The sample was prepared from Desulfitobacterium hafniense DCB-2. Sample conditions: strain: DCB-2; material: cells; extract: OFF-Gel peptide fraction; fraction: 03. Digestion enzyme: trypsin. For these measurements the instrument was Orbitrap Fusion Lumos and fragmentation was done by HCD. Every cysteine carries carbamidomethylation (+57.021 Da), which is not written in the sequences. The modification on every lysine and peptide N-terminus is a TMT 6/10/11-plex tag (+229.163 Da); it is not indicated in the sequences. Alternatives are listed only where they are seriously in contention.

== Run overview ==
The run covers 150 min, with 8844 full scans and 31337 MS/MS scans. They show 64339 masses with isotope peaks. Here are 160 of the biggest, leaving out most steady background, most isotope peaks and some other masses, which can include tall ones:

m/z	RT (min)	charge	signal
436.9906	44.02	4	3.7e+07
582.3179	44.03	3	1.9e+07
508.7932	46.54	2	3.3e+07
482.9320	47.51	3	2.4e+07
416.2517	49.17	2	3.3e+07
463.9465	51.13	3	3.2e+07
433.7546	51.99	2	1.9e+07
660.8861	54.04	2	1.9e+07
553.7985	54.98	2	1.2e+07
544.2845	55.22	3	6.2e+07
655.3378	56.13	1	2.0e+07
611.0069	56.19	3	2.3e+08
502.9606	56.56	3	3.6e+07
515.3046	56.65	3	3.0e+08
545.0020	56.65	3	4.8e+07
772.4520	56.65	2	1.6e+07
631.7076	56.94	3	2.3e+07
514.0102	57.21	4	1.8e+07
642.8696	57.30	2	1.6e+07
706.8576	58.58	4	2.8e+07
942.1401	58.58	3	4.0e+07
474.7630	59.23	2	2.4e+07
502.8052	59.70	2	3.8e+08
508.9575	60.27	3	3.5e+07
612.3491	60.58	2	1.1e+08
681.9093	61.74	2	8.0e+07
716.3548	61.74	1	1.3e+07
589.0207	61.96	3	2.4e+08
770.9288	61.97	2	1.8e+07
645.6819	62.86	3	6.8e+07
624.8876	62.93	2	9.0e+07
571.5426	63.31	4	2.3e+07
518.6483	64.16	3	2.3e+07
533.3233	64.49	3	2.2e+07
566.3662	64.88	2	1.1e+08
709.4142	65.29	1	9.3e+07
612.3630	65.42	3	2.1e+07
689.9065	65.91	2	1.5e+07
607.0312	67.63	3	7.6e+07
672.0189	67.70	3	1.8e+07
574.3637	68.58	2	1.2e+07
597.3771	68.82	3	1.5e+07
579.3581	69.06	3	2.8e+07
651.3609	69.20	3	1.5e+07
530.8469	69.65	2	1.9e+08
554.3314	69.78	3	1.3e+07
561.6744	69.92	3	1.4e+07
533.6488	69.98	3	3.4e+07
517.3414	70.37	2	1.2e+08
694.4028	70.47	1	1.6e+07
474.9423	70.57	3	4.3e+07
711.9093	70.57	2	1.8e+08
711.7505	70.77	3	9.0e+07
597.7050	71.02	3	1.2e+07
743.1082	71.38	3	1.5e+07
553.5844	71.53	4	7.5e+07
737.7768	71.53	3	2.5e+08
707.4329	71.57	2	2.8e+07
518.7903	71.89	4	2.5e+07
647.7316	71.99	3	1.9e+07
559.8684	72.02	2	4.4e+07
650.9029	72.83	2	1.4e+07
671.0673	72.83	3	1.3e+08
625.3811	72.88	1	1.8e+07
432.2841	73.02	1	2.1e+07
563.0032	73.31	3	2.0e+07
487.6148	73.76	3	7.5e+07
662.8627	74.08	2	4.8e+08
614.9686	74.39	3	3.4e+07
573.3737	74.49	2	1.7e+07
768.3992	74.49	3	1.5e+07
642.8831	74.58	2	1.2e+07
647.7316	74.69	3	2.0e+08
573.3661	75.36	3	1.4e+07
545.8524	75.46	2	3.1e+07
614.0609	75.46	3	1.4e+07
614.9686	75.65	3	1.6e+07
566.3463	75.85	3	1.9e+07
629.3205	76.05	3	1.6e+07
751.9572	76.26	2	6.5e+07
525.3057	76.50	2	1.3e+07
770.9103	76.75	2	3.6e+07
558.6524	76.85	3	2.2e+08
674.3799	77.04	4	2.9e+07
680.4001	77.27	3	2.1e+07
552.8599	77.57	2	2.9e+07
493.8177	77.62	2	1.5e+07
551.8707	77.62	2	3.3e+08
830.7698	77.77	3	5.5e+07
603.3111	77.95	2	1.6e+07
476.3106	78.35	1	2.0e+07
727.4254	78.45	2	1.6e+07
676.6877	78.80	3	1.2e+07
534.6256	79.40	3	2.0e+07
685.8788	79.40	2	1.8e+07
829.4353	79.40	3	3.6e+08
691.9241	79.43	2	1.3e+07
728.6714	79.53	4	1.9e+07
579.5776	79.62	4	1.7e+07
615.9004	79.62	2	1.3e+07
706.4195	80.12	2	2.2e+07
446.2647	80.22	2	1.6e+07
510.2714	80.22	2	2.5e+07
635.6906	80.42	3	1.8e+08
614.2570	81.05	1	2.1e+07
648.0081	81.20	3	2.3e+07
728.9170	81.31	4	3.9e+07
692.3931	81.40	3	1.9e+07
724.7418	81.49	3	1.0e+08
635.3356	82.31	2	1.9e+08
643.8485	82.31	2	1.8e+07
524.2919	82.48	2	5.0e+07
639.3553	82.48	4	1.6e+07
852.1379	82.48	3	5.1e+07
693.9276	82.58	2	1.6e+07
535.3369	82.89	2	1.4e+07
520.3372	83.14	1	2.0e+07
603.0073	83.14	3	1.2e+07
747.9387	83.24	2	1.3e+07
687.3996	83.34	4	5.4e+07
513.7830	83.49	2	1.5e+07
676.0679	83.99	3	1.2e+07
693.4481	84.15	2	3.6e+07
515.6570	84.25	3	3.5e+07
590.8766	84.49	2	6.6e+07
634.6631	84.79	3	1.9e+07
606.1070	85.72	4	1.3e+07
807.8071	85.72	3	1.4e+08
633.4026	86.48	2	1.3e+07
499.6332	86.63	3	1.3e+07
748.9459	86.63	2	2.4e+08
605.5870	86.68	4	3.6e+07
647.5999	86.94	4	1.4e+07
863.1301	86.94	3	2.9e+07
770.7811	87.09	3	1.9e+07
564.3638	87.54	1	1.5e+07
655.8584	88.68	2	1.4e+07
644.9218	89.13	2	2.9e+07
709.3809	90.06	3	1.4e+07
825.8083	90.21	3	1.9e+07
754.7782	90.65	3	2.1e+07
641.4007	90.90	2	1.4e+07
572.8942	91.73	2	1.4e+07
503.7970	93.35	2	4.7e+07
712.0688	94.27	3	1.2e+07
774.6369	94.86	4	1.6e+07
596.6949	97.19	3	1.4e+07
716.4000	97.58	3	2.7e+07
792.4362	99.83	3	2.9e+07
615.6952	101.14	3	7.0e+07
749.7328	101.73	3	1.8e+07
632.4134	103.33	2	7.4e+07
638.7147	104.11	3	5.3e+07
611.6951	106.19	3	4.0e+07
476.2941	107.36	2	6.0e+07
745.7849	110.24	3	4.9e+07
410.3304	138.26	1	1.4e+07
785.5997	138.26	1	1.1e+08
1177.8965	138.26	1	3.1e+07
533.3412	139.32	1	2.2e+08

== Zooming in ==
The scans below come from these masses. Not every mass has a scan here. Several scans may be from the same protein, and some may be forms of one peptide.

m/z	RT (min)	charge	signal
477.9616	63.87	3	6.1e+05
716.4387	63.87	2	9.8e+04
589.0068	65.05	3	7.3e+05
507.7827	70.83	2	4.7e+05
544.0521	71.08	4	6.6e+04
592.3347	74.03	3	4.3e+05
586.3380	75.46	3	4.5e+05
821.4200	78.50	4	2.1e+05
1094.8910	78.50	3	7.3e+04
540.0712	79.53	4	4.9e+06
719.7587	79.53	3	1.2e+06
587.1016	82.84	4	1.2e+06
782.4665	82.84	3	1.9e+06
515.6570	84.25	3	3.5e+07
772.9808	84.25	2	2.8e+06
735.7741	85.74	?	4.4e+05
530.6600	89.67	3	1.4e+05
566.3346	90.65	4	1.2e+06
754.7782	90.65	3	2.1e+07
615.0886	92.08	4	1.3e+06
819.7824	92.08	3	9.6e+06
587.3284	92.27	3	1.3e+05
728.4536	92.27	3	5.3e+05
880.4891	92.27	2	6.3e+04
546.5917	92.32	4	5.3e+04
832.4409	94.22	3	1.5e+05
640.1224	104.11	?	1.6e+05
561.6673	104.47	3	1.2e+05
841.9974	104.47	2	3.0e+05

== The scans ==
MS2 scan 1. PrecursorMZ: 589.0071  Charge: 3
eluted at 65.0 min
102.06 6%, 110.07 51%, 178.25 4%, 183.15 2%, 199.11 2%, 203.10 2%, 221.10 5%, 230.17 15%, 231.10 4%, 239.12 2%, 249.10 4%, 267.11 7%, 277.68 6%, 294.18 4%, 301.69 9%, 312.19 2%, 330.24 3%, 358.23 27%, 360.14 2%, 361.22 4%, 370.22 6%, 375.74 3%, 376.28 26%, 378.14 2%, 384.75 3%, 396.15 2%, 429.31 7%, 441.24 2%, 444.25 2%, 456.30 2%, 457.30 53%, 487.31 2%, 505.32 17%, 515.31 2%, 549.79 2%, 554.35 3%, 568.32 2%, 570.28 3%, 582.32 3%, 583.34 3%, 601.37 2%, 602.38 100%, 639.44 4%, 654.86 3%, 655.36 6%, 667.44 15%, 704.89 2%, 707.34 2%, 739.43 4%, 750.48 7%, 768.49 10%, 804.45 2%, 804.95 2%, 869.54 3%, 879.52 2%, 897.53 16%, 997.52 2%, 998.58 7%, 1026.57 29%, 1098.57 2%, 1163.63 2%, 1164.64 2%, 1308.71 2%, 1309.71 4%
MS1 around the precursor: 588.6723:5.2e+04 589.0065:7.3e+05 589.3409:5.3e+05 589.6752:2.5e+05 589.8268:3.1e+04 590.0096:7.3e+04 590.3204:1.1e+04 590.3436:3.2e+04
Suggested sequence: QVPITEEHPEK
Confidence: high
From: ATPase (Dhaf_4501, B8FWK4)
Ion assignments: 102.06 [E immonium]; 110.07 [H immonium]; 203.10 [internal-TE-CO]; 230.17 [tag ion]; 231.10 [internal-TE]; 239.12 [internal-EH-CO]; 249.10 [internal-EH-H2O]; 267.11 [internal-EH]; 294.18 [internal-PIT-H2O]; 301.69 [y3^2+]; 312.19 [internal-PIT]; 330.24 [a1]; 358.23 [b1]; 360.14 [internal-TEE]; 361.22 [y4-H2O^2+]; 370.22 [y4^2+]; 376.28 [y1]; 378.14 [internal-EEH-H2O]; 396.15 [internal-EEH]; 429.31 [a2]; 441.24 [internal-PITE]; 457.30 [b2]; 487.31 [y2-H2O]; 505.32 [y2]; 549.79 [y7^2+]; 554.35 [b3]; 570.28 [internal-PITEE]; 582.32 [b8^2+]; 602.38 [y3]; 639.44 [a4]; 654.86 [y9^2+]; 667.44 [b4]; 707.34 [internal-PITEEH]; 739.43 [y4]; 750.48 [b5-H2O]; 768.49 [b5]; 869.54 [a6]; 879.52 [b6-H2O]; 897.53 [b6]; 997.52 [y6]; 998.58 [a7]; 1026.57 [b7]; 1098.57 [y7]; 1163.63 [b8]; 1164.64 [b8 iso1]; 1308.71 [y9]

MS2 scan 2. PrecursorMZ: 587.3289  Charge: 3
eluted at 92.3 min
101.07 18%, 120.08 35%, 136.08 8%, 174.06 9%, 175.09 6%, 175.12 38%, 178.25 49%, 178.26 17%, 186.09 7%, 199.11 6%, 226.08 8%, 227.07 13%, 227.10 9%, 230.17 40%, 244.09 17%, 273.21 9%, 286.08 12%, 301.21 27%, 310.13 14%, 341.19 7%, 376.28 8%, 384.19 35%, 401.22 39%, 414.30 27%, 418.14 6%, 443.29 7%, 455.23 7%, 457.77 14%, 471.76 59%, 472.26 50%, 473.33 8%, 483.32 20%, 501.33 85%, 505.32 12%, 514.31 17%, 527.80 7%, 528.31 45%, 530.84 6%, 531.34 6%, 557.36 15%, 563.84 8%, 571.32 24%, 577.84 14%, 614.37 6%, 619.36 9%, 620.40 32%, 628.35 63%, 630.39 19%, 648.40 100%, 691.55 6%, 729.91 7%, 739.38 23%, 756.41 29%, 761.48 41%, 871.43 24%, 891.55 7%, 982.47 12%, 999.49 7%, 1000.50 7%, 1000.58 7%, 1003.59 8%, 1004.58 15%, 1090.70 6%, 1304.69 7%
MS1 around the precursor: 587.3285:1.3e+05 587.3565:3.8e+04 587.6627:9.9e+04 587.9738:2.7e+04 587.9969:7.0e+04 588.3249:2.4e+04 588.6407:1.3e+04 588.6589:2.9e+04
Suggested sequence: AISFLQDQGVAPER
Confidence: high
From: Rhodanese domain protein (Dhaf_3866, B8FS94)
Ion assignments: 101.07 [Q immonium]; 120.08 [F immonium]; 175.12 [y1]; 186.09 [internal-QG]; 199.11 [internal-PE-CO]; 227.10 [internal-PE]; 230.17 [tag ion]; 244.09 [internal-QD]; 273.21 [a1]; 301.21 [b1]; 384.19 [y3-NH3]; 401.22 [y3]; 414.30 [b2]; 455.23 [y4-NH3]; 472.26 [y4]; 473.33 [a3]; 483.32 [b3-H2O]; 501.33 [b3]; 571.32 [y5]; 620.40 [a4]; 628.35 [y6]; 630.39 [b4-H2O]; 648.40 [b4]; 739.38 [y7-NH3]; 756.41 [y7]; 761.48 [b5]; 871.43 [y8]; 982.47 [y9-NH3]; 999.49 [y9]; 1000.50 [y9 iso1]; 1004.58 [b7]

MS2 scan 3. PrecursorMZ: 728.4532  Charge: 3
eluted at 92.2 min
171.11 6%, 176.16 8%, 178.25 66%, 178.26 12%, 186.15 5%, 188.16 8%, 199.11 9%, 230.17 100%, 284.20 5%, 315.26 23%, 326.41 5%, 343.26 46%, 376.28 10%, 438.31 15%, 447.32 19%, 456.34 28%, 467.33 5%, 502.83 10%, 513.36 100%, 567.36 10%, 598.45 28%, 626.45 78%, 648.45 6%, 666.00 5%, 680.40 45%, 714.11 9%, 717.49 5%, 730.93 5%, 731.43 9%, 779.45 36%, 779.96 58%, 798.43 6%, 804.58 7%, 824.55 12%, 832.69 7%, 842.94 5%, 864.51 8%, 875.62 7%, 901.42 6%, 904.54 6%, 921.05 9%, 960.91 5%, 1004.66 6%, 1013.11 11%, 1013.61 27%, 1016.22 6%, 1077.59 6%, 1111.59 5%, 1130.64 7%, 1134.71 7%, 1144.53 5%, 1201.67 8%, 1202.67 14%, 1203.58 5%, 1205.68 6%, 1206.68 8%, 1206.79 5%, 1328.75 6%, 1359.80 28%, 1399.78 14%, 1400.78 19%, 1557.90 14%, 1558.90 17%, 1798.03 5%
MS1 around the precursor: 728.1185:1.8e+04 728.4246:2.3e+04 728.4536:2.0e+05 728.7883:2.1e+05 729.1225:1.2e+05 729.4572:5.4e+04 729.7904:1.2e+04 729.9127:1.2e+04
Suggested sequence: ILGIPTPEEEAKAK
Confidence: high
From: Methylenetetrahydrofolate reductase (Dhaf_0077, B8FY41)
Ion assignments: 171.11 [internal-LG]; 199.11 [internal-PT]; 230.17 [tag ion]; 284.20 [internal-LGI]; 315.26 [a1]; 343.26 [b1]; 376.28 [y1]; 438.31 [y4^2+]; 447.32 [y2]; 456.34 [b2]; 502.83 [y5^2+]; 513.36 [b3]; 567.36 [y6^2+]; 598.45 [a4]; 626.45 [b4]; 680.40 [y8^2+]; 730.93 [y9^2+]; 731.43 [y9^2+ iso1]; 779.45 [y10^2+]; 779.96 [y10^2+ iso1]; 804.58 [y3]; 824.55 [b6]; 864.51 [y12^2+]; 875.62 [y4]; 904.54 [b13^2+]; 921.05 [y13^2+]; 1004.66 [y5]; 1359.80 [y8]; 1557.90 [y10]; 1558.90 [y10 iso1]

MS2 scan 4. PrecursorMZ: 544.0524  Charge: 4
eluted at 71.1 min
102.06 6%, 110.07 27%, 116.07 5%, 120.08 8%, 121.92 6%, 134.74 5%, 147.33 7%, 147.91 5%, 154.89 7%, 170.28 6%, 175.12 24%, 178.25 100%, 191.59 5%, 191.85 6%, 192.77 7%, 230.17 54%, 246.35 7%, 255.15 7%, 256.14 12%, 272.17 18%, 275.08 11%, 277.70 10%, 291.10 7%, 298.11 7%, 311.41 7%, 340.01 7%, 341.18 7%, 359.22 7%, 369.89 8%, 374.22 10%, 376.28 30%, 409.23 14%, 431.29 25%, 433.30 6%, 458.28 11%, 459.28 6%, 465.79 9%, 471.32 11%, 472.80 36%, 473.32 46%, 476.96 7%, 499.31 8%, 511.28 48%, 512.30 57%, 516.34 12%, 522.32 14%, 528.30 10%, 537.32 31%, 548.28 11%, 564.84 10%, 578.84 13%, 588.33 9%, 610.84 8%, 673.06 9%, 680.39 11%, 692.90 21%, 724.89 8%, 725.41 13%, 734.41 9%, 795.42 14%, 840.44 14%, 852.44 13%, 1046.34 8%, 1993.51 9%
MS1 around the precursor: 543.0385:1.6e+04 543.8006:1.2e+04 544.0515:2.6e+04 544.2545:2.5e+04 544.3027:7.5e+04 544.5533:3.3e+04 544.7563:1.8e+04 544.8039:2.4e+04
Suggested sequence: EKLDEM(ox)IDTLHQAR
Confidence: high
From: Transposase (Dhaf_4186, B8FTV1)
Ion assignments: 102.06 [E immonium]; 110.07 [H immonium]; 175.12 [y1]; 230.17 [tag ion]; 256.14 [y4^2+]; 359.22 [b1]; 374.22 [y3]; 472.80 [b4^2+]; 511.28 [y4]; 537.32 [b5^2+]; 610.84 [b6^2+]; 724.89 [b8^2+]; 725.41 [y6]; 840.44 [y7]

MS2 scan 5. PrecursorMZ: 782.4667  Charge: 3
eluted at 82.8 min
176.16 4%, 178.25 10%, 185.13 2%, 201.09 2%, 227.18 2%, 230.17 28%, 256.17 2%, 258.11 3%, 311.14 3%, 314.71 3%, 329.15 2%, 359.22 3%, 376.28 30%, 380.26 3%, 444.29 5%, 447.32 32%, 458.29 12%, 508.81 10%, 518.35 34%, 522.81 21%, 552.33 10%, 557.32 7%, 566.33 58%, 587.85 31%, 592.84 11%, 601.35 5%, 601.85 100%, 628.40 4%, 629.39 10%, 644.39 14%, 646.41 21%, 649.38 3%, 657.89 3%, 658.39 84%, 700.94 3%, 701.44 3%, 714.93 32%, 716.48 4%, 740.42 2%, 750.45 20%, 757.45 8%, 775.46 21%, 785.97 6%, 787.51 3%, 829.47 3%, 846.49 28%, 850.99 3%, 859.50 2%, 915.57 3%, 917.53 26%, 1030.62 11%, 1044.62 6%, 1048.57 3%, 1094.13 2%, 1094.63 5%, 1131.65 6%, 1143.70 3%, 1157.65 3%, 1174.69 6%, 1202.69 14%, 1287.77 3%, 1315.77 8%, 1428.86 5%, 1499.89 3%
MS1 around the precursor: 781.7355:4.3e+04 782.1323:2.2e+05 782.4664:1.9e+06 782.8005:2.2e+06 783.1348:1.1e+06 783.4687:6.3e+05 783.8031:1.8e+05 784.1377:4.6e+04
Suggested sequence: EKAQESALLAAEQAAK
Confidence: high
From: Methylenetetrahydrofolate reductase (Dhaf_0077, B8FY41)
Ion assignments: 185.13 [internal-AL]; 201.09 [internal-AE]; 227.18 [internal-LL]; 230.17 [tag ion]; 256.17 [internal-LAA]; 258.11 [internal-QE]; 311.14 [internal-AQE-H2O]; 329.15 [internal-AQE]; 359.22 [b1]; 376.28 [y1]; 447.32 [y2]; 458.29 [b4^2+]; 518.35 [y3]; 522.81 [b5^2+]; 557.32 [b6-H2O^2+]; 566.33 [b6^2+]; 592.84 [b7-H2O^2+]; 601.85 [b7^2+]; 628.40 [y4-H2O]; 629.39 [y4-NH3]; 646.41 [y4]; 649.38 [b8-H2O^2+]; 658.39 [b8^2+]; 714.93 [b9^2+]; 716.48 [b2]; 750.45 [b10^2+]; 757.45 [y5-H2O]; 775.46 [y5]; 785.97 [b11^2+]; 787.51 [b3]; 829.47 [y6-NH3]; 846.49 [y6]; 915.57 [b4]; 917.53 [y7]; 1030.62 [y8]; 1044.62 [b5]; 1131.65 [b6]; 1143.70 [y9]; 1174.69 [a7]; 1202.69 [b7]; 1287.77 [a8]; 1315.77 [b8]; 1428.86 [b9]; 1499.89 [b10]

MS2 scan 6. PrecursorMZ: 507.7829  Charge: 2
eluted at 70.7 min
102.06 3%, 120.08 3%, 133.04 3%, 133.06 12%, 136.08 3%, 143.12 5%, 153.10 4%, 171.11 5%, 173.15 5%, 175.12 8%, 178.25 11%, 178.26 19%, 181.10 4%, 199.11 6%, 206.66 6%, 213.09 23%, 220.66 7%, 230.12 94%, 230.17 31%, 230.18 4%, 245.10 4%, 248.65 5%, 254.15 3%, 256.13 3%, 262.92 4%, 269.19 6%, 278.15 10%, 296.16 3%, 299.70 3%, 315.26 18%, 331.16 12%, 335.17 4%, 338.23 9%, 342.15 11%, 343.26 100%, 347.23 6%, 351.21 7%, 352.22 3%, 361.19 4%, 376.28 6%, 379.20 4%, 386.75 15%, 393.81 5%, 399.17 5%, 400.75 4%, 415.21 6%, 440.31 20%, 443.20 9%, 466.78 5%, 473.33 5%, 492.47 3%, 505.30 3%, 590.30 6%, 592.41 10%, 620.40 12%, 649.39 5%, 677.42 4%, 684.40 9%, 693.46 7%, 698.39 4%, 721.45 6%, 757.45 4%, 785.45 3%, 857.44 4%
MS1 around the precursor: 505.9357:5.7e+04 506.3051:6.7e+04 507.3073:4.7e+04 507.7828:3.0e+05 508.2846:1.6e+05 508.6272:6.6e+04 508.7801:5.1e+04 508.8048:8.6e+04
Suggested sequence: LPPM(ox)TPN
Confidence: fairly high
From: L-lactate permease (Dhaf_3390, B8G2Q8)
Ion assignments: 133.06 [y1]; 171.11 [internal-TP-CO]; 181.10 [internal-TP-H2O]; 199.11 [internal-TP]; 213.09 [y2-NH3]; 230.12 [y2]; 230.17 [tag ion]; 245.10 [internal-PM(ox)]; 315.26 [a1]; 331.16 [y3]; 342.15 [internal-PPM(ox)]; 343.26 [b1]; 440.31 [b2]; 443.20 [internal-PPM(ox)T]; 620.40 [b4-CH4SO]; 684.40 [b4]; 721.45 [b5-CH4SO]; 757.45 [a5]; 785.45 [b5]

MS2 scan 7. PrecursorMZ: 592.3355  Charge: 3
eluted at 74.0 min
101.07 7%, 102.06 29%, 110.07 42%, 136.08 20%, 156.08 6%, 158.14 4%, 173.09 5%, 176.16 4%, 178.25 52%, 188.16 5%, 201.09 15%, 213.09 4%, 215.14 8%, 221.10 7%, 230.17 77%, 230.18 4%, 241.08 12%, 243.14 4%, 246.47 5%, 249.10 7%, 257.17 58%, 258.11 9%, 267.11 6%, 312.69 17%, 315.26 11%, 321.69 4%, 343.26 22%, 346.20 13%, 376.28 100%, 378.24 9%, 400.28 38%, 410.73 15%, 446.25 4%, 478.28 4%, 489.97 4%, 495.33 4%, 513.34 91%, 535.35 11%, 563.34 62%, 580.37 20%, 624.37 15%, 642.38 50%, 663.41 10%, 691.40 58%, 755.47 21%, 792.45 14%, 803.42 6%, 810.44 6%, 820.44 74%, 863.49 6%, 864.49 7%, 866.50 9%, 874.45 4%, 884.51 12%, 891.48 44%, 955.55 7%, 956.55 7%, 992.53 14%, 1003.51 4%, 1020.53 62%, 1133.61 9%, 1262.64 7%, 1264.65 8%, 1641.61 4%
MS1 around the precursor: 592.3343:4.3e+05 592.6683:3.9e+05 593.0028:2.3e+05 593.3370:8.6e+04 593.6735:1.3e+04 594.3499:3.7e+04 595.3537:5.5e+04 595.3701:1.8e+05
Suggested sequence: LGYQEAELEHK
Confidence: high
From: Putative PAS/PAC sensor protein (Dhaf_1749, B8FPY1)
Ion assignments: 101.07 [Q immonium]; 102.06 [E immonium]; 110.07 [H immonium]; 136.08 [Y immonium]; 173.09 [internal-EA-CO]; 201.09 [internal-EA]; 215.14 [internal-EL-CO]; 230.17 [tag ion]; 243.14 [internal-EL]; 249.10 [internal-EH-H2O]; 257.17 [y2^2+]; 258.11 [internal-QE]; 267.11 [internal-EH]; 312.69 [y3-H2O^2+]; 315.26 [a1]; 321.69 [y3^2+]; 343.26 [b1]; 376.28 [y1]; 378.24 [y4^2+]; 400.28 [b2]; 478.28 [y6^2+]; 495.33 [y2-H2O]; 513.34 [y2]; 535.35 [a3]; 563.34 [b3]; 624.37 [y3-H2O]; 642.38 [y3]; 663.41 [a4]; 691.40 [b4]; 755.47 [y4]; 792.45 [a5]; 803.42 [b5-NH3]; 820.44 [b5]; 863.49 [a6]; 866.50 [y5-H2O]; 874.45 [b6-NH3]; 884.51 [y5]; 891.48 [b6]; 955.55 [y6]; 956.55 [y6 iso1]; 992.53 [a7]; 1003.51 [b7-NH3]; 1020.53 [b7]; 1133.61 [b8]

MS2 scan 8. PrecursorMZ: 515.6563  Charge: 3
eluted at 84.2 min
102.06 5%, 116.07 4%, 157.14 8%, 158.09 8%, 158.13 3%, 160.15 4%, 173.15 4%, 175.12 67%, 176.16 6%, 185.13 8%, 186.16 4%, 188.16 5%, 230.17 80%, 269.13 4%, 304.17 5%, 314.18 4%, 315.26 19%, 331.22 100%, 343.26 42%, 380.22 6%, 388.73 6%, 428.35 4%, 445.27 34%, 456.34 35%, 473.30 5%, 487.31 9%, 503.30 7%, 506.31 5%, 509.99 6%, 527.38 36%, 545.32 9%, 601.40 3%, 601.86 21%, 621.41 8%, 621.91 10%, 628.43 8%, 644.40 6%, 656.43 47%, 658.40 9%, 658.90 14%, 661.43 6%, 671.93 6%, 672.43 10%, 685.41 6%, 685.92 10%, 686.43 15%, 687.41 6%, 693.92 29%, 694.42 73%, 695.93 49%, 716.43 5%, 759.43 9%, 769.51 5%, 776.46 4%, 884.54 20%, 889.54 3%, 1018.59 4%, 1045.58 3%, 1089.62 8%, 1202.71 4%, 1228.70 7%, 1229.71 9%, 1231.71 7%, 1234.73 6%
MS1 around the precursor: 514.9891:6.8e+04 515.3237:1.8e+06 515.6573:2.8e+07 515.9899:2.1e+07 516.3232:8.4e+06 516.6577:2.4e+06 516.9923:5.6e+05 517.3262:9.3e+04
Suggested sequence: LLAEIDKER
Confidence: high
From: Methylenetetrahydrofolate reductase (Dhaf_0077, B8FY41)
Ion assignments: 102.06 [E immonium]; 157.14 [internal-LA-CO]; 158.09 [y1-NH3]; 175.12 [y1]; 185.13 [internal-LA]; 230.17 [tag ion]; 304.17 [y2]; 314.18 [internal-LAE]; 315.26 [a1]; 331.22 [y3^2+]; 343.26 [b1]; 380.22 [y4-NH3^2+]; 388.73 [y4^2+]; 428.35 [a2]; 445.27 [y5^2+]; 456.34 [b2]; 473.30 [internal-DK]; 487.31 [internal-KE]; 527.38 [b3]; 545.32 [y7^2+]; 601.86 [y8^2+]; 621.41 [b7^2+]; 621.91 [b7^2+ iso1]; 628.43 [a4]; 644.40 [y3-NH3]; 656.43 [b4]; 661.43 [y3]; 759.43 [y4-NH3]; 769.51 [b5]; 776.46 [y4]; 884.54 [b6]; 889.54 [y5]; 1018.59 [y6]; 1089.62 [y7]; 1202.71 [y8]

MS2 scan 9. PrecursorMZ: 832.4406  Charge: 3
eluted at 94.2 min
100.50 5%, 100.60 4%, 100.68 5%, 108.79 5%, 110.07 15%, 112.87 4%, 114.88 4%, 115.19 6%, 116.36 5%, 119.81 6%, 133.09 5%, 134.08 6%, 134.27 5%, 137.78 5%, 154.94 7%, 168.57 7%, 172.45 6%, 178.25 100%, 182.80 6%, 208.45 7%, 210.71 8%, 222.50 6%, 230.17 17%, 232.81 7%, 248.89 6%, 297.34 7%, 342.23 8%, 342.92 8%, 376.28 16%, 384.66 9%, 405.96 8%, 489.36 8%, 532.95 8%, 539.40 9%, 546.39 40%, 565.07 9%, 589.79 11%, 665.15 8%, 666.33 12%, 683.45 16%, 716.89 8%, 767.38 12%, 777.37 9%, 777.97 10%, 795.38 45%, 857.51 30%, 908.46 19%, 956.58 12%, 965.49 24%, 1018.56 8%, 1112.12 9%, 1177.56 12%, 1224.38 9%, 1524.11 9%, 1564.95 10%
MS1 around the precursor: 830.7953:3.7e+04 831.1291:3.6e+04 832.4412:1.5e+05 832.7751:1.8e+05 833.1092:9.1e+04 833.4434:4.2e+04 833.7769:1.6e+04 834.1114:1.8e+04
Suggested sequence: SYGEELGM(ox)EVQAVSSHGLK
Confidence: high
From: PDZ domain-containing protein (Dhaf_3382, B8G2Q0)
Ion assignments: 110.07 [H immonium]; 230.17 [tag ion]; 342.23 [y4^2+]; 376.28 [y1]; 489.36 [y2]; 546.39 [y3]; 666.33 [b4]; 683.45 [y4]; 767.38 [a5]; 777.37 [b5-H2O]; 795.38 [b5]; 857.51 [y6]; 908.46 [b6]; 956.58 [y7]; 965.49 [b7]

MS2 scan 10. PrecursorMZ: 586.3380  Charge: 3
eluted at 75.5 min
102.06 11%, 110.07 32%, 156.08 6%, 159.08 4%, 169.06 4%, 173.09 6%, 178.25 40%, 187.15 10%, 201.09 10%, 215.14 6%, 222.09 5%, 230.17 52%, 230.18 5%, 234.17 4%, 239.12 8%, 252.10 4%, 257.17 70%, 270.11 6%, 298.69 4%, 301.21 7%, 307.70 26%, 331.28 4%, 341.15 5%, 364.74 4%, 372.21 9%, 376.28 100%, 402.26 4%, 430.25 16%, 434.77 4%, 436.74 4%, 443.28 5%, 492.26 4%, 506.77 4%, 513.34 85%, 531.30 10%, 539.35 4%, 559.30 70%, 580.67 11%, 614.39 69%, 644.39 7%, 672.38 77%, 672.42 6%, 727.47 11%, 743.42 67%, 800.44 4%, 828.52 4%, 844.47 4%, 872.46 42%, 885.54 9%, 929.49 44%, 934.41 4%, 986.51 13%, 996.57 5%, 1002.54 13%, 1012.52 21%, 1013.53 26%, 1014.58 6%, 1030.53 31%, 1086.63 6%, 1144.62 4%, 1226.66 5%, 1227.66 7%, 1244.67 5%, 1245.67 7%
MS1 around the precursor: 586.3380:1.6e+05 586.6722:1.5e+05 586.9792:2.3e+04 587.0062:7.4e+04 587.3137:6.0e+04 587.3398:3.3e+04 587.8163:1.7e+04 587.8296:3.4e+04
Suggested sequence: AEELAEGTLTHK
Confidence: high
From: Transcription antitermination protein NusB (nusB, B8FQ61)
Ion assignments: 102.06 [E immonium]; 110.07 [H immonium]; 159.08 [internal-GT]; 173.09 [internal-AE-CO]; 187.15 [internal-TL-CO]; 201.09 [internal-AE]; 215.14 [internal-TL]; 230.17 [tag ion]; 239.12 [internal-TH]; 257.17 [y2^2+]; 298.69 [y3-H2O^2+]; 301.21 [b1]; 307.70 [y3^2+]; 376.28 [y1]; 402.26 [a2]; 430.25 [b2]; 443.28 [y6^2+]; 513.34 [y2]; 531.30 [a3]; 559.30 [b3]; 580.67 [precursor-NH3^3+]; 614.39 [y3]; 644.39 [a4]; 672.38 [b4]; 727.47 [y4]; 743.42 [b5]; 828.52 [y5]; 844.47 [a6]; 872.46 [b6]; 885.54 [y6]; 929.49 [b7]; 996.57 [y7-H2O]; 1002.54 [a8]; 1012.52 [b8-H2O]; 1013.53 [b8-H2O iso1]; 1030.53 [b8]; 1226.66 [b10-H2O]; 1227.66 [b10-H2O iso1]; 1244.67 [b10]; 1245.67 [b10 iso1]

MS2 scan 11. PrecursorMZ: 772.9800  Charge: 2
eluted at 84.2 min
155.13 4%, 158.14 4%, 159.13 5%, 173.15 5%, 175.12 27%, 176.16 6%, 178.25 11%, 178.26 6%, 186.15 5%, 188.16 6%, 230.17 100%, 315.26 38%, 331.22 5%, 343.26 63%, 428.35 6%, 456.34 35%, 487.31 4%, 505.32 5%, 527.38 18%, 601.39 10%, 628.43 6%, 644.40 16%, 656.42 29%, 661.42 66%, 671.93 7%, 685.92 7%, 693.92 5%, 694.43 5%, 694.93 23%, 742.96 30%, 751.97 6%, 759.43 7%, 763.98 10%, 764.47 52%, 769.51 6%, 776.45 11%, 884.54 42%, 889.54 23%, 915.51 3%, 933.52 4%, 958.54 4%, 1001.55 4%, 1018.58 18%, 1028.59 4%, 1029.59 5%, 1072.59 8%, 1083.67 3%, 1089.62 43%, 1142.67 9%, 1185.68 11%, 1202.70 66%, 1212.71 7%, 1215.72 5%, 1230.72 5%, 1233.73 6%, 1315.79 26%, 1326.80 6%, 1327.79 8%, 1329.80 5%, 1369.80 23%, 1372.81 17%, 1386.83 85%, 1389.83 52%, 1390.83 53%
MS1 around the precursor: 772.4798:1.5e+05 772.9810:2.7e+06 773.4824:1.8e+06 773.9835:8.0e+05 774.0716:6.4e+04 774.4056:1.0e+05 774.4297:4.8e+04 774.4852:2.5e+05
Same neutral mass as scan 8, at another charge and at about the same time. Recurring here: scan 8's b6, y1, y3, y4, y5, y6, y7 and y8.
Suggested sequence: LLAEIDKER
Confidence: high
From: Methylenetetrahydrofolate reductase (Dhaf_0077, B8FY41)
Ion assignments: 175.12 [y1]; 230.17 [tag ion]; 315.26 [a1]; 343.26 [b1]; 428.35 [a2]; 456.34 [b2]; 487.31 [internal-KE]; 527.38 [b3]; 628.43 [a4]; 644.40 [y3-NH3]; 656.42 [b4]; 661.42 [y3]; 685.92 [b8^2+]; 759.43 [y4-NH3]; 763.98 [precursor-H2O^2+]; 764.47 [precursor-NH3^2+]; 769.51 [b5]; 776.45 [y4]; 884.54 [b6]; 889.54 [y5]; 1001.55 [y6-NH3]; 1018.58 [y6]; 1072.59 [y7-NH3]; 1089.62 [y7]; 1185.68 [y8-NH3]; 1202.70 [y8]

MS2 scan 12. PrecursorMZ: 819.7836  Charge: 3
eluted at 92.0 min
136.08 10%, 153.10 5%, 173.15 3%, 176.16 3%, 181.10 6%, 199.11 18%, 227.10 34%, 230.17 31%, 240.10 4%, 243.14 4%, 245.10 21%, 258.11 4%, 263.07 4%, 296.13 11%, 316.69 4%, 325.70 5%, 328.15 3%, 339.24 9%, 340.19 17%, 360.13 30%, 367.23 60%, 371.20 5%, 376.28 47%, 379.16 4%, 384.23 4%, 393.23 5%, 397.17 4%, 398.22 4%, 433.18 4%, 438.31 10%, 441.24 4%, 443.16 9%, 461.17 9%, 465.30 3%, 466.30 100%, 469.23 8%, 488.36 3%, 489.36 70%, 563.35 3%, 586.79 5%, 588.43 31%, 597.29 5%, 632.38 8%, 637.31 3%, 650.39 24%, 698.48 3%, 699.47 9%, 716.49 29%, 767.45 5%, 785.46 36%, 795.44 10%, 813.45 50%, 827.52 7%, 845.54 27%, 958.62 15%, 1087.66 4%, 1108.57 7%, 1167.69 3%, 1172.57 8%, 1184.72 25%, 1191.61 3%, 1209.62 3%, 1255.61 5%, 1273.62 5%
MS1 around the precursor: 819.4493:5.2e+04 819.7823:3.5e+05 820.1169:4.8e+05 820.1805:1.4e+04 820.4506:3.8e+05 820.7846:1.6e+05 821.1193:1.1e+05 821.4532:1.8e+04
Suggested sequence: HVPSYPM(ox)DTPELEQVLK
Confidence: fairly high
Alternatives: HVPSYP(ox)MDTPELEQVLK - very low
From: Rhodanese domain protein (Dhaf_3866, B8FS94)
Ion assignments for the first candidate: 136.08 [Y immonium]; 181.10 [internal-TP-H2O]; 199.11 [internal-TP]; 227.10 [internal-PE]; 230.17 [tag ion]; 240.10 [internal-EQ-H2O]; 243.14 [internal-EL]; 245.10 [internal-PM(ox)]; 258.11 [internal-EQ]; 263.07 [internal-M(ox)D]; 316.69 [b4-H2O^2+]; 325.70 [b4^2+]; 328.15 [internal-TPE]; 339.24 [a1]; 340.19 [internal-PEL]; 360.13 [internal-PM(ox)D]; 367.23 [b1]; 371.20 [internal-LEQ]; 376.28 [y1]; 398.22 [b5-H2O^2+]; 438.31 [a2]; 441.24 [internal-TPEL]; 461.17 [internal-PM(ox)DT]; 466.30 [b2]; 469.23 [internal-PELE]; 489.36 [y2]; 563.35 [b3]; 586.79 [b8^2+]; 588.43 [y3]; 597.29 [internal-PELEQ]; 632.38 [b4-H2O]; 637.31 [b9^2+]; 650.39 [b4]; 698.48 [y4-H2O]; 699.47 [y4-NH3]; 716.49 [y4]; 785.46 [a5]; 795.44 [b5-H2O]; 813.45 [b5]; 827.52 [y5-H2O]; 845.54 [y5]; 958.62 [y6]; 1087.66 [y7]; 1108.57 [b8-CH4SO]; 1167.69 [y8-NH3]; 1172.57 [b8]; 1184.72 [y8]; 1209.62 [b9-CH4SO]; 1255.61 [b9-H2O]; 1273.62 [b9]

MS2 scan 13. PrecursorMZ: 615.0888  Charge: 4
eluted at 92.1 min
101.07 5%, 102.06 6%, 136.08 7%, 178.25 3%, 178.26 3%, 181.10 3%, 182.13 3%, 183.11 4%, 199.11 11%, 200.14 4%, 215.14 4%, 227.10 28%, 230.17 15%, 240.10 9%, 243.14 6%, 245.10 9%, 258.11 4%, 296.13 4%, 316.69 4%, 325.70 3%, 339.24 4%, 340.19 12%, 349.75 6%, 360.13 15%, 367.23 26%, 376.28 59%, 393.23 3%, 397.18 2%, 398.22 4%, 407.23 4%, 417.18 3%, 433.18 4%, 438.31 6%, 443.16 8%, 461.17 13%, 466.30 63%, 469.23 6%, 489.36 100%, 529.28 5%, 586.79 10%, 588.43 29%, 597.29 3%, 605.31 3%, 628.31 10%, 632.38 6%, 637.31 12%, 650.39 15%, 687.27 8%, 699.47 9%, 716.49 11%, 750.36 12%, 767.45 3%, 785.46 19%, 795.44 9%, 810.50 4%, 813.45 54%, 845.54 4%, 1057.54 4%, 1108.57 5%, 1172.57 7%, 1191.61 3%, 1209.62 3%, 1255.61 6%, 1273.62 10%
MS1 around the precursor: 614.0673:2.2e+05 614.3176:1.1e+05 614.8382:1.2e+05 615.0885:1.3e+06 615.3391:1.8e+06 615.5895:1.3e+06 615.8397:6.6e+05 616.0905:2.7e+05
Same neutral mass as scan 12, at another charge and at about the same time. Shared peaks include that scan's b8^2+, b9, b9^2+, y1, y2, y3, y4 and y5.
Suggested sequence: HVPSYPM(ox)DTPELEQVLK
Confidence: fairly high
Alternatives: HVPSYP(ox)MDTPELEQVLK - very low
From: Rhodanese domain protein (Dhaf_3866, B8FS94)
Ion assignments for the first candidate: 101.07 [Q immonium]; 102.06 [E immonium]; 136.08 [Y immonium]; 181.10 [internal-TP-H2O]; 199.11 [internal-TP]; 215.14 [internal-EL-CO]; 227.10 [internal-PE]; 230.17 [tag ion]; 240.10 [internal-EQ-H2O]; 243.14 [internal-EL]; 245.10 [internal-PM(ox)]; 258.11 [internal-EQ]; 316.69 [b4-H2O^2+]; 325.70 [b4^2+]; 339.24 [a1]; 340.19 [internal-PEL]; 360.13 [internal-PM(ox)D]; 367.23 [b1]; 376.28 [y1]; 398.22 [b5-H2O^2+]; 407.23 [b5^2+]; 438.31 [a2]; 461.17 [internal-PM(ox)DT]; 466.30 [b2]; 469.23 [internal-PELE]; 489.36 [y2]; 529.28 [b7^2+]; 586.79 [b8^2+]; 588.43 [y3]; 597.29 [internal-PELEQ]; 628.31 [b9-H2O^2+]; 632.38 [b4-H2O]; 637.31 [b9^2+]; 650.39 [b4]; 687.27 [internal-PM(ox)DTPE]; 699.47 [y4-NH3]; 716.49 [y4]; 750.36 [b11^2+]; 785.46 [a5]; 795.44 [b5-H2O]; 813.45 [b5]; 845.54 [y5]; 1057.54 [b7]; 1108.57 [b8-CH4SO]; 1172.57 [b8]; 1209.62 [b9-CH4SO]; 1255.61 [b9-H2O]; 1273.62 [b9]

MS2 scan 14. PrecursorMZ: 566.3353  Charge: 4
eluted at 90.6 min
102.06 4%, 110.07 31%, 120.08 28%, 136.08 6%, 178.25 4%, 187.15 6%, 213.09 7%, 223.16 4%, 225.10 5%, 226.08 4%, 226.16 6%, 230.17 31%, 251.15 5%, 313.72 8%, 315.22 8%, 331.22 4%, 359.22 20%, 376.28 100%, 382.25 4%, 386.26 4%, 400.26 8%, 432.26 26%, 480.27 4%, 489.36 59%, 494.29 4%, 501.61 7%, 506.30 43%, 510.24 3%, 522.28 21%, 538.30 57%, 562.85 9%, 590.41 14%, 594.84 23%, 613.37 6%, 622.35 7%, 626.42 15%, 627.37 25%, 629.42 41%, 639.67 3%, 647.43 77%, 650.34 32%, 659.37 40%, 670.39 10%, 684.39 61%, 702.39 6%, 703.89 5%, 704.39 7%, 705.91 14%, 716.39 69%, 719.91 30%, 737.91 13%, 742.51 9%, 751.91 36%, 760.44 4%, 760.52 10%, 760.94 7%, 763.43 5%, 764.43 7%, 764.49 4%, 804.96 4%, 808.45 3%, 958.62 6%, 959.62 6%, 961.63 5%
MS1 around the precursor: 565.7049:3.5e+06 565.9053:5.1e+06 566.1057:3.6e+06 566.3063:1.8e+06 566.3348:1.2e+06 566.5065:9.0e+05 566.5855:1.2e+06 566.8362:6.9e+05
Suggested sequence: M(ox)EKPDIENALGTIK
Confidence: high
From: Alkaline-shock protein (Dhaf_3506, B8FQ63)
Ion assignments: 102.06 [E immonium]; 213.09 [internal-PD]; 230.17 [tag ion]; 315.22 [y4-H2O^2+]; 376.28 [y1]; 432.26 [b3^2+]; 489.36 [y2]; 538.30 [b5^2+]; 590.41 [y3]; 594.84 [b6^2+]; 629.42 [y4-H2O]; 647.43 [y4]; 659.37 [b7^2+]; 716.39 [b8^2+]; 742.51 [y5-H2O]; 751.91 [b9^2+]; 760.52 [y5]; 808.45 [b10^2+]

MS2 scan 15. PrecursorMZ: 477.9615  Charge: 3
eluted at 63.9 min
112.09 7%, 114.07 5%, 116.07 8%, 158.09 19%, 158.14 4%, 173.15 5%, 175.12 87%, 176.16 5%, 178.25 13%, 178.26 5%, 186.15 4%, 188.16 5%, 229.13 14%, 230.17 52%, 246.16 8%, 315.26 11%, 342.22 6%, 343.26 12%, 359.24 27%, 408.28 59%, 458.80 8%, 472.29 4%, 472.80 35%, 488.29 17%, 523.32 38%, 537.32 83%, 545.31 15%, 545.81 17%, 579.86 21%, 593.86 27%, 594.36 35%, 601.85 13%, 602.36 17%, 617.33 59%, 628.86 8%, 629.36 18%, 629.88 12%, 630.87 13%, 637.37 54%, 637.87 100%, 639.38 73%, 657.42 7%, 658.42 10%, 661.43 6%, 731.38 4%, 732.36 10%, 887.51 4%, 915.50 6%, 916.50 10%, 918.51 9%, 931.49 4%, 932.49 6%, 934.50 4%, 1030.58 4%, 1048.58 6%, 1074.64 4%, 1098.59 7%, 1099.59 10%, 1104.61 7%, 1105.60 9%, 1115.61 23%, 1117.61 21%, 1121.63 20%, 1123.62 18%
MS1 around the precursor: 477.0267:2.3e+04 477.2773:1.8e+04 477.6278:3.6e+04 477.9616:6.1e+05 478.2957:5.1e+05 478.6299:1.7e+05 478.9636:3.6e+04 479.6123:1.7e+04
Suggested sequence: IKDEELAR
Confidence: high
From: Alkaline-shock protein (Dhaf_3506, B8FQ63)
Ion assignments: 112.09 [R-NH3 immonium]; 158.09 [y1-NH3]; 175.12 [y1]; 229.13 [y2-NH3]; 230.17 [tag ion]; 246.16 [y2]; 315.26 [a1]; 342.22 [y3-NH3]; 343.26 [b1]; 359.24 [y3]; 408.28 [b3^2+]; 472.80 [b4^2+]; 488.29 [y4]; 537.32 [b5^2+]; 545.31 [y7^2+]; 545.81 [y7^2+ iso1]; 593.86 [b6^2+]; 594.36 [b6^2+ iso1]; 617.33 [y5]; 731.38 [internal-KDEE]; 732.36 [y6]

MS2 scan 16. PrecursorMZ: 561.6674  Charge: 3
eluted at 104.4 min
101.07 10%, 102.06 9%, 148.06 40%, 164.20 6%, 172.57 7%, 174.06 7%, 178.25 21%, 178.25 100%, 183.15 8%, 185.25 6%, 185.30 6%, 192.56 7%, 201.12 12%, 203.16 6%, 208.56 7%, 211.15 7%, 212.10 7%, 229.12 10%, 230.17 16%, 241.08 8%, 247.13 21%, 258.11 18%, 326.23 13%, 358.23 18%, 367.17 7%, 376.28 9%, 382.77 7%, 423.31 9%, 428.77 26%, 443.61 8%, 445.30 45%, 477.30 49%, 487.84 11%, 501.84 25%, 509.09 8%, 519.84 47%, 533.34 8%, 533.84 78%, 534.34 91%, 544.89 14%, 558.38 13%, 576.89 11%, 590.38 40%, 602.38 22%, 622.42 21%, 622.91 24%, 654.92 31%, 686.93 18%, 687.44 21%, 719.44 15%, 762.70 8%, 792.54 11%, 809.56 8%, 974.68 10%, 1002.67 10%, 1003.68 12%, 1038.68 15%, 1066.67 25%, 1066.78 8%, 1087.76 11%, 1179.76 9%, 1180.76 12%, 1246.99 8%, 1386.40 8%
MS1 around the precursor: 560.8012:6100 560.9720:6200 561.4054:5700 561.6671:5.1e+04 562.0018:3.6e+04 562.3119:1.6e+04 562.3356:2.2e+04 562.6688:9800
Suggested sequence: RPM(ox)ILPIIQEVE
Confidence: high
From: Ribonuclease J (rnj, B8FQY7)
Ion assignments: 101.07 [Q immonium]; 102.06 [E immonium]; 148.06 [y1]; 229.12 [y2-H2O]; 230.17 [tag ion]; 247.13 [y2]; 428.77 [b5^2+]; 477.30 [b6^2+]; 533.84 [b7^2+]; 534.34 [b7^2+ iso1]; 590.38 [b8^2+]; 792.54 [b5-CH4SO]; 1002.67 [b7-CH4SO]; 1003.68 [b7-CH4SO iso1]; 1038.68 [a7]; 1066.67 [b7]; 1179.76 [b8]; 1180.76 [b8 iso1]

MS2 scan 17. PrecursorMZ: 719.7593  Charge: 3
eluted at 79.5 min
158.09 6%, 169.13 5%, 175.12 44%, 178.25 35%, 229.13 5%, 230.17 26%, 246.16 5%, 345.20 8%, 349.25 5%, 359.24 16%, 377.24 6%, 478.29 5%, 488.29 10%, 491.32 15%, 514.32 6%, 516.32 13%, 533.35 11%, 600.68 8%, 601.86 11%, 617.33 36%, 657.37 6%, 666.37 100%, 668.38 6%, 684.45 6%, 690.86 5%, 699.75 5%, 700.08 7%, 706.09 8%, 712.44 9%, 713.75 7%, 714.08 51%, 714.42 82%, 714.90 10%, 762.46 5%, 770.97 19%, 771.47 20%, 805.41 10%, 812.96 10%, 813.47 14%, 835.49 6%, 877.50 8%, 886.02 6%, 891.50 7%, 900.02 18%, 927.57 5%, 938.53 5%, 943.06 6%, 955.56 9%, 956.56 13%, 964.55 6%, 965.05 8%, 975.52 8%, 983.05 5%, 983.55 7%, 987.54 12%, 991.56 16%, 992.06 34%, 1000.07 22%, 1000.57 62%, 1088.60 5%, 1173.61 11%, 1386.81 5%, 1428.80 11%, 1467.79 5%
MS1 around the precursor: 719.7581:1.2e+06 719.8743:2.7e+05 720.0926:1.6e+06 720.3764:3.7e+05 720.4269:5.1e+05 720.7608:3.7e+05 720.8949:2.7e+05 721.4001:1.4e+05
Against scan 15, this peptide measures about 725.39 Da heavier. The peaks in common include that scan's y1, y2, y3, y4 and y5. Shifted by that mass, divided by the ion's charge: that scan's b3^2+ to 770.97 (b9^2+ here), b4^2+ to 835.49 (b10^2+ here), b5^2+ to 900.02 (b11^2+ here), b6^2+ to 956.56 (b12^2+ here).
Suggested sequence: FRPVPEIKDEELAR
Confidence: high
From: Alkaline-shock protein (Dhaf_3506, B8FQ63)
Ion assignments: 158.09 [y1-NH3]; 175.12 [y1]; 229.13 [y2-NH3]; 230.17 [tag ion]; 246.16 [y2]; 349.25 [a1]; 359.24 [y3]; 377.24 [b1]; 478.29 [b6^2+]; 488.29 [y4]; 516.32 [b2-NH3]; 533.35 [b2]; 601.86 [y8^2+]; 617.33 [y5]; 657.37 [y9-H2O^2+]; 666.37 [y9^2+]; 712.44 [b4-NH3]; 713.75 [precursor-H2O^3+]; 714.08 [precursor-NH3^3+]; 714.42 [precursor-NH3^3+ iso1]; 714.90 [y10^2+]; 762.46 [b9-NH3^2+]; 770.97 [b9^2+]; 771.47 [b9^2+ iso1]; 812.96 [y12^2+]; 813.47 [y12^2+ iso1]; 835.49 [b10^2+]; 891.50 [b11-NH3^2+]; 900.02 [b11^2+]; 927.57 [a6]; 938.53 [b6-NH3]; 955.56 [b6]; 956.56 [b12^2+]; 1428.80 [y10]

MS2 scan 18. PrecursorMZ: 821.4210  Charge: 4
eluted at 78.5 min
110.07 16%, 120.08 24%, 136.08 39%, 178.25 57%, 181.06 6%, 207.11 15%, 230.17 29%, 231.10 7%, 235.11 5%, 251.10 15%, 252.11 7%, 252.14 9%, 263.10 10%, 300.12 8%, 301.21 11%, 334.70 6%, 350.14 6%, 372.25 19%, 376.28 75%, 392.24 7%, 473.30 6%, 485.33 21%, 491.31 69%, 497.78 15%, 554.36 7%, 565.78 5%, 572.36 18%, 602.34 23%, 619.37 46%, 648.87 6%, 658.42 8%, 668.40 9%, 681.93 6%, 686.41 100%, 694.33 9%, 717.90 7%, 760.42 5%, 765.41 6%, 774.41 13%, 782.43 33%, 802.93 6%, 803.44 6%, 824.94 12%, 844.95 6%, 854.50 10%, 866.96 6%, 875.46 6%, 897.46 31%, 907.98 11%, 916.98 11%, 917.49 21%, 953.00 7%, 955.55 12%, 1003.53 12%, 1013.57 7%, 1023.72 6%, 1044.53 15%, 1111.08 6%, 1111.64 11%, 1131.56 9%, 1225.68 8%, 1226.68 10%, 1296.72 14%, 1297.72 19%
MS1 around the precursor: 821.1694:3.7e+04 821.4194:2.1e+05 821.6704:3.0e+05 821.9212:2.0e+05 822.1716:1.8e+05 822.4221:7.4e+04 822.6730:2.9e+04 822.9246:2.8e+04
Suggested sequence: AAISNPATGVNAHNTTTATESFDYQDK
Confidence: high
From: LPXTG-motif cell wall anchor domain protein (Dhaf_4303, B8FUN8)
Ion assignments: 110.07 [H immonium]; 120.08 [F immonium]; 136.08 [Y immonium]; 207.11 [internal-SF-CO]; 230.17 [tag ion]; 231.10 [internal-TE]; 235.11 [internal-SF]; 252.11 [internal-HN]; 263.10 [internal-FD]; 301.21 [b1]; 350.14 [internal-SFD]; 372.25 [b2]; 376.28 [y1]; 473.30 [y2-H2O]; 485.33 [b3]; 491.31 [y2]; 554.36 [b4-H2O]; 572.36 [b4]; 602.34 [y3-NH3]; 619.37 [y3]; 658.42 [a5]; 668.40 [b5-H2O]; 686.41 [b5]; 765.41 [y4-NH3]; 774.41 [b14^2+]; 782.43 [y4]; 824.94 [b15^2+]; 854.50 [b7]; 866.96 [b16-NH3^2+]; 875.46 [b16^2+]; 897.46 [y5]; 916.98 [b17-H2O^2+]; 917.49 [b17-H2O^2+ iso1]; 953.00 [b18-NH3^2+]; 955.55 [b8]; 1044.53 [y6]; 1111.64 [b10]; 1131.56 [y7]; 1225.68 [b11]; 1226.68 [b11 iso1]; 1296.72 [b12]; 1297.72 [b12 iso1]

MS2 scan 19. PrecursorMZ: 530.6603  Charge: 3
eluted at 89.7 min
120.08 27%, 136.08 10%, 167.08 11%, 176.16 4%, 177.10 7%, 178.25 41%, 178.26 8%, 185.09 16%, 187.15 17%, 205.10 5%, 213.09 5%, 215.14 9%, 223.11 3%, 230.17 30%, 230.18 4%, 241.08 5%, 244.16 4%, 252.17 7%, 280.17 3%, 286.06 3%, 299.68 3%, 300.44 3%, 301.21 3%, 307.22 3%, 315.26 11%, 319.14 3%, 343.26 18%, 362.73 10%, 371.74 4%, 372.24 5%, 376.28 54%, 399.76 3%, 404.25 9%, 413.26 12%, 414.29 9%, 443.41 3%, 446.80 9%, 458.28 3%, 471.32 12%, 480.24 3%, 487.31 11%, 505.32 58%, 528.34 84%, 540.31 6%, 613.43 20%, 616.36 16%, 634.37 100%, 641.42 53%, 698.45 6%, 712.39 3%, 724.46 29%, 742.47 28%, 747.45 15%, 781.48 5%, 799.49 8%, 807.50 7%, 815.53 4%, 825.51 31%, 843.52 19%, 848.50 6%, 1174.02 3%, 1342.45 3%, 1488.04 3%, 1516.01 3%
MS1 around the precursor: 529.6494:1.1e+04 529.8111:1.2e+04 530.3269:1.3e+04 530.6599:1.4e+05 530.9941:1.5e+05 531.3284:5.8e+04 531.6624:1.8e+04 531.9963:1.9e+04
Suggested sequence: LLTQGTIEEK
Confidence: high
From: Non-specific serine/threonine protein kinase (Dhaf_2499, B8FUB3)
Ion assignments: 187.15 [internal-LT-CO]; 215.14 [internal-LT]; 230.17 [tag ion]; 244.16 [y2-H2O^2+]; 315.26 [a1]; 343.26 [b1]; 376.28 [y1]; 487.31 [y2-H2O]; 505.32 [y2]; 616.36 [y3-H2O]; 634.37 [y3]; 724.46 [b5-H2O]; 742.47 [b5]; 747.45 [y4]; 815.53 [a6]; 825.51 [b6-H2O]; 843.52 [b6]; 848.50 [y5]

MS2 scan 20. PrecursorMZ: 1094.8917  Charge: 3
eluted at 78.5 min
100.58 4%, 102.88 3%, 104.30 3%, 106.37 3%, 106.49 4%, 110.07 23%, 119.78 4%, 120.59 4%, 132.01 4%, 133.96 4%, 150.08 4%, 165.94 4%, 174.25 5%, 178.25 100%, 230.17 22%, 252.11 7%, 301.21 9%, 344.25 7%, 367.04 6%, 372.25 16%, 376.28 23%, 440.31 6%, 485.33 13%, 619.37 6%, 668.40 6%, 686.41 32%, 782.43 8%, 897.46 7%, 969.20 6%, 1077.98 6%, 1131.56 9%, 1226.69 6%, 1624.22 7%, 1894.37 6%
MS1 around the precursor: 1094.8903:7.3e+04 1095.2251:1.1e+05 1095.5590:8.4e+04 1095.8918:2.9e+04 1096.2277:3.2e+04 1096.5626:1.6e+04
The same neutral mass as scan 18, in a different charge state and at about the same time. The peaks in common include scan 18's b2, b3, b5, y1, y3, y4, y5 and y7.
Suggested sequence: AAISNPATGVNAHNTTTATESFDYQDK
Confidence: fairly high
From: LPXTG-motif cell wall anchor domain protein (Dhaf_4303, B8FUN8)
Ion assignments: 110.07 [H immonium]; 230.17 [tag ion]; 252.11 [internal-HN]; 301.21 [b1]; 344.25 [a2]; 372.25 [b2]; 376.28 [y1]; 485.33 [b3]; 619.37 [y3]; 668.40 [b5-H2O]; 686.41 [b5]; 782.43 [y4]; 897.46 [y5]; 1131.56 [y7]

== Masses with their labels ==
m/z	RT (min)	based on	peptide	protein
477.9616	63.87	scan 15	IKDEELAR	Alkaline-shock protein (B8FQ63)
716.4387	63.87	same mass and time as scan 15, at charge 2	IKDEELAR	Alkaline-shock protein (B8FQ63)
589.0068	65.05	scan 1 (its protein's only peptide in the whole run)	QVPITEEHPEK	ATPase (B8FWK4) (rests on one peptide)
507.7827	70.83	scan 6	LPPM(ox)TPN	L-lactate permease (B8G2Q8)
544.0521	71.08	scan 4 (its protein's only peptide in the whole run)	EKLDEM(ox)IDTLHQAR	Transposase (B8FTV1) (rests on one peptide)
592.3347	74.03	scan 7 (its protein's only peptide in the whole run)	LGYQEAELEHK	Putative PAS/PAC sensor protein (B8FPY1) (rests on one peptide)
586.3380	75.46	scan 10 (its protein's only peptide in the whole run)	AEELAEGTLTHK	nusB (rests on one peptide)
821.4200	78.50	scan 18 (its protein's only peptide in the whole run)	AAISNPATGVNAHNTTTATESFDYQDK	LPXTG-motif cell wall anchor domain protein (B8FUN8) (rests on one peptide)
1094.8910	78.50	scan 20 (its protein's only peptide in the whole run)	AAISNPATGVNAHNTTTATESFDYQDK	LPXTG-motif cell wall anchor domain protein (B8FUN8) (rests on one peptide)
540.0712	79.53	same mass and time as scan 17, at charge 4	FRPVPEIKDEELAR	Alkaline-shock protein (B8FQ63)
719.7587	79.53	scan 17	FRPVPEIKDEELAR	Alkaline-shock protein (B8FQ63)
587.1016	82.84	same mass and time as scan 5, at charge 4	EKAQESALLAAEQAAK	Methylenetetrahydrofolate reductase (B8FY41)
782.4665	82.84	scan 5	EKAQESALLAAEQAAK	Methylenetetrahydrofolate reductase (B8FY41)
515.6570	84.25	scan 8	LLAEIDKER	Methylenetetrahydrofolate reductase (B8FY41)
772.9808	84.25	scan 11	LLAEIDKER	Methylenetetrahydrofolate reductase (B8FY41)
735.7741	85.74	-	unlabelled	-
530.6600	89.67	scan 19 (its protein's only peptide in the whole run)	LLTQGTIEEK	Non-specific serine/threonine protein kinase (B8FUB3) (rests on one peptide)
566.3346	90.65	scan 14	M(ox)EKPDIENALGTIK	Alkaline-shock protein (B8FQ63)
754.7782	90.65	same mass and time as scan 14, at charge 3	M(ox)EKPDIENALGTIK	Alkaline-shock protein (B8FQ63)
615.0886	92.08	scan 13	HVPSYPM(ox)DTPELEQVLK (site uncertain)	Rhodanese domain protein (B8FS94)
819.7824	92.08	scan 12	HVPSYPM(ox)DTPELEQVLK (site uncertain)	Rhodanese domain protein (B8FS94)
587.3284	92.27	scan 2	AISFLQDQGVAPER	Rhodanese domain protein (B8FS94)
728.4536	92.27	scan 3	ILGIPTPEEEAKAK	Methylenetetrahydrofolate reductase (B8FY41)
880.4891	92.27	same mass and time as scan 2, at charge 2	AISFLQDQGVAPER	Rhodanese domain protein (B8FS94)
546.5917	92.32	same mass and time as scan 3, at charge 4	ILGIPTPEEEAKAK	Methylenetetrahydrofolate reductase (B8FY41)
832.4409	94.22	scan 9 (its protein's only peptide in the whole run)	SYGEELGM(ox)EVQAVSSHGLK	PDZ domain-containing protein (B8G2Q0) (rests on one peptide)
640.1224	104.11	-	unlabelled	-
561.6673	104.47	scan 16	RPM(ox)ILPIIQEVE	rnj
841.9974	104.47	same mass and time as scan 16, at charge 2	RPM(ox)ILPIIQEVE	rnj

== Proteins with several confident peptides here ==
- Scans 2, 12 and 13: 2 peptides of Rhodanese domain protein (Dhaf_3866, B8FS94). These scans cover residues 84-100 and 126-139 of its 166 residues.
- Scans 3, 5, 8 and 11: 3 peptides of Methylenetetrahydrofolate reductase (Dhaf_0077, B8FY41). These scans cover residues 29-44, 252-260 and 504-517 of its 523 residues.
- Scans 14, 15 and 17: 3 peptides of Alkaline-shock protein (Dhaf_3506, B8FQ63). These scans cover residues 1-14 and 117-130 of its 132 residues.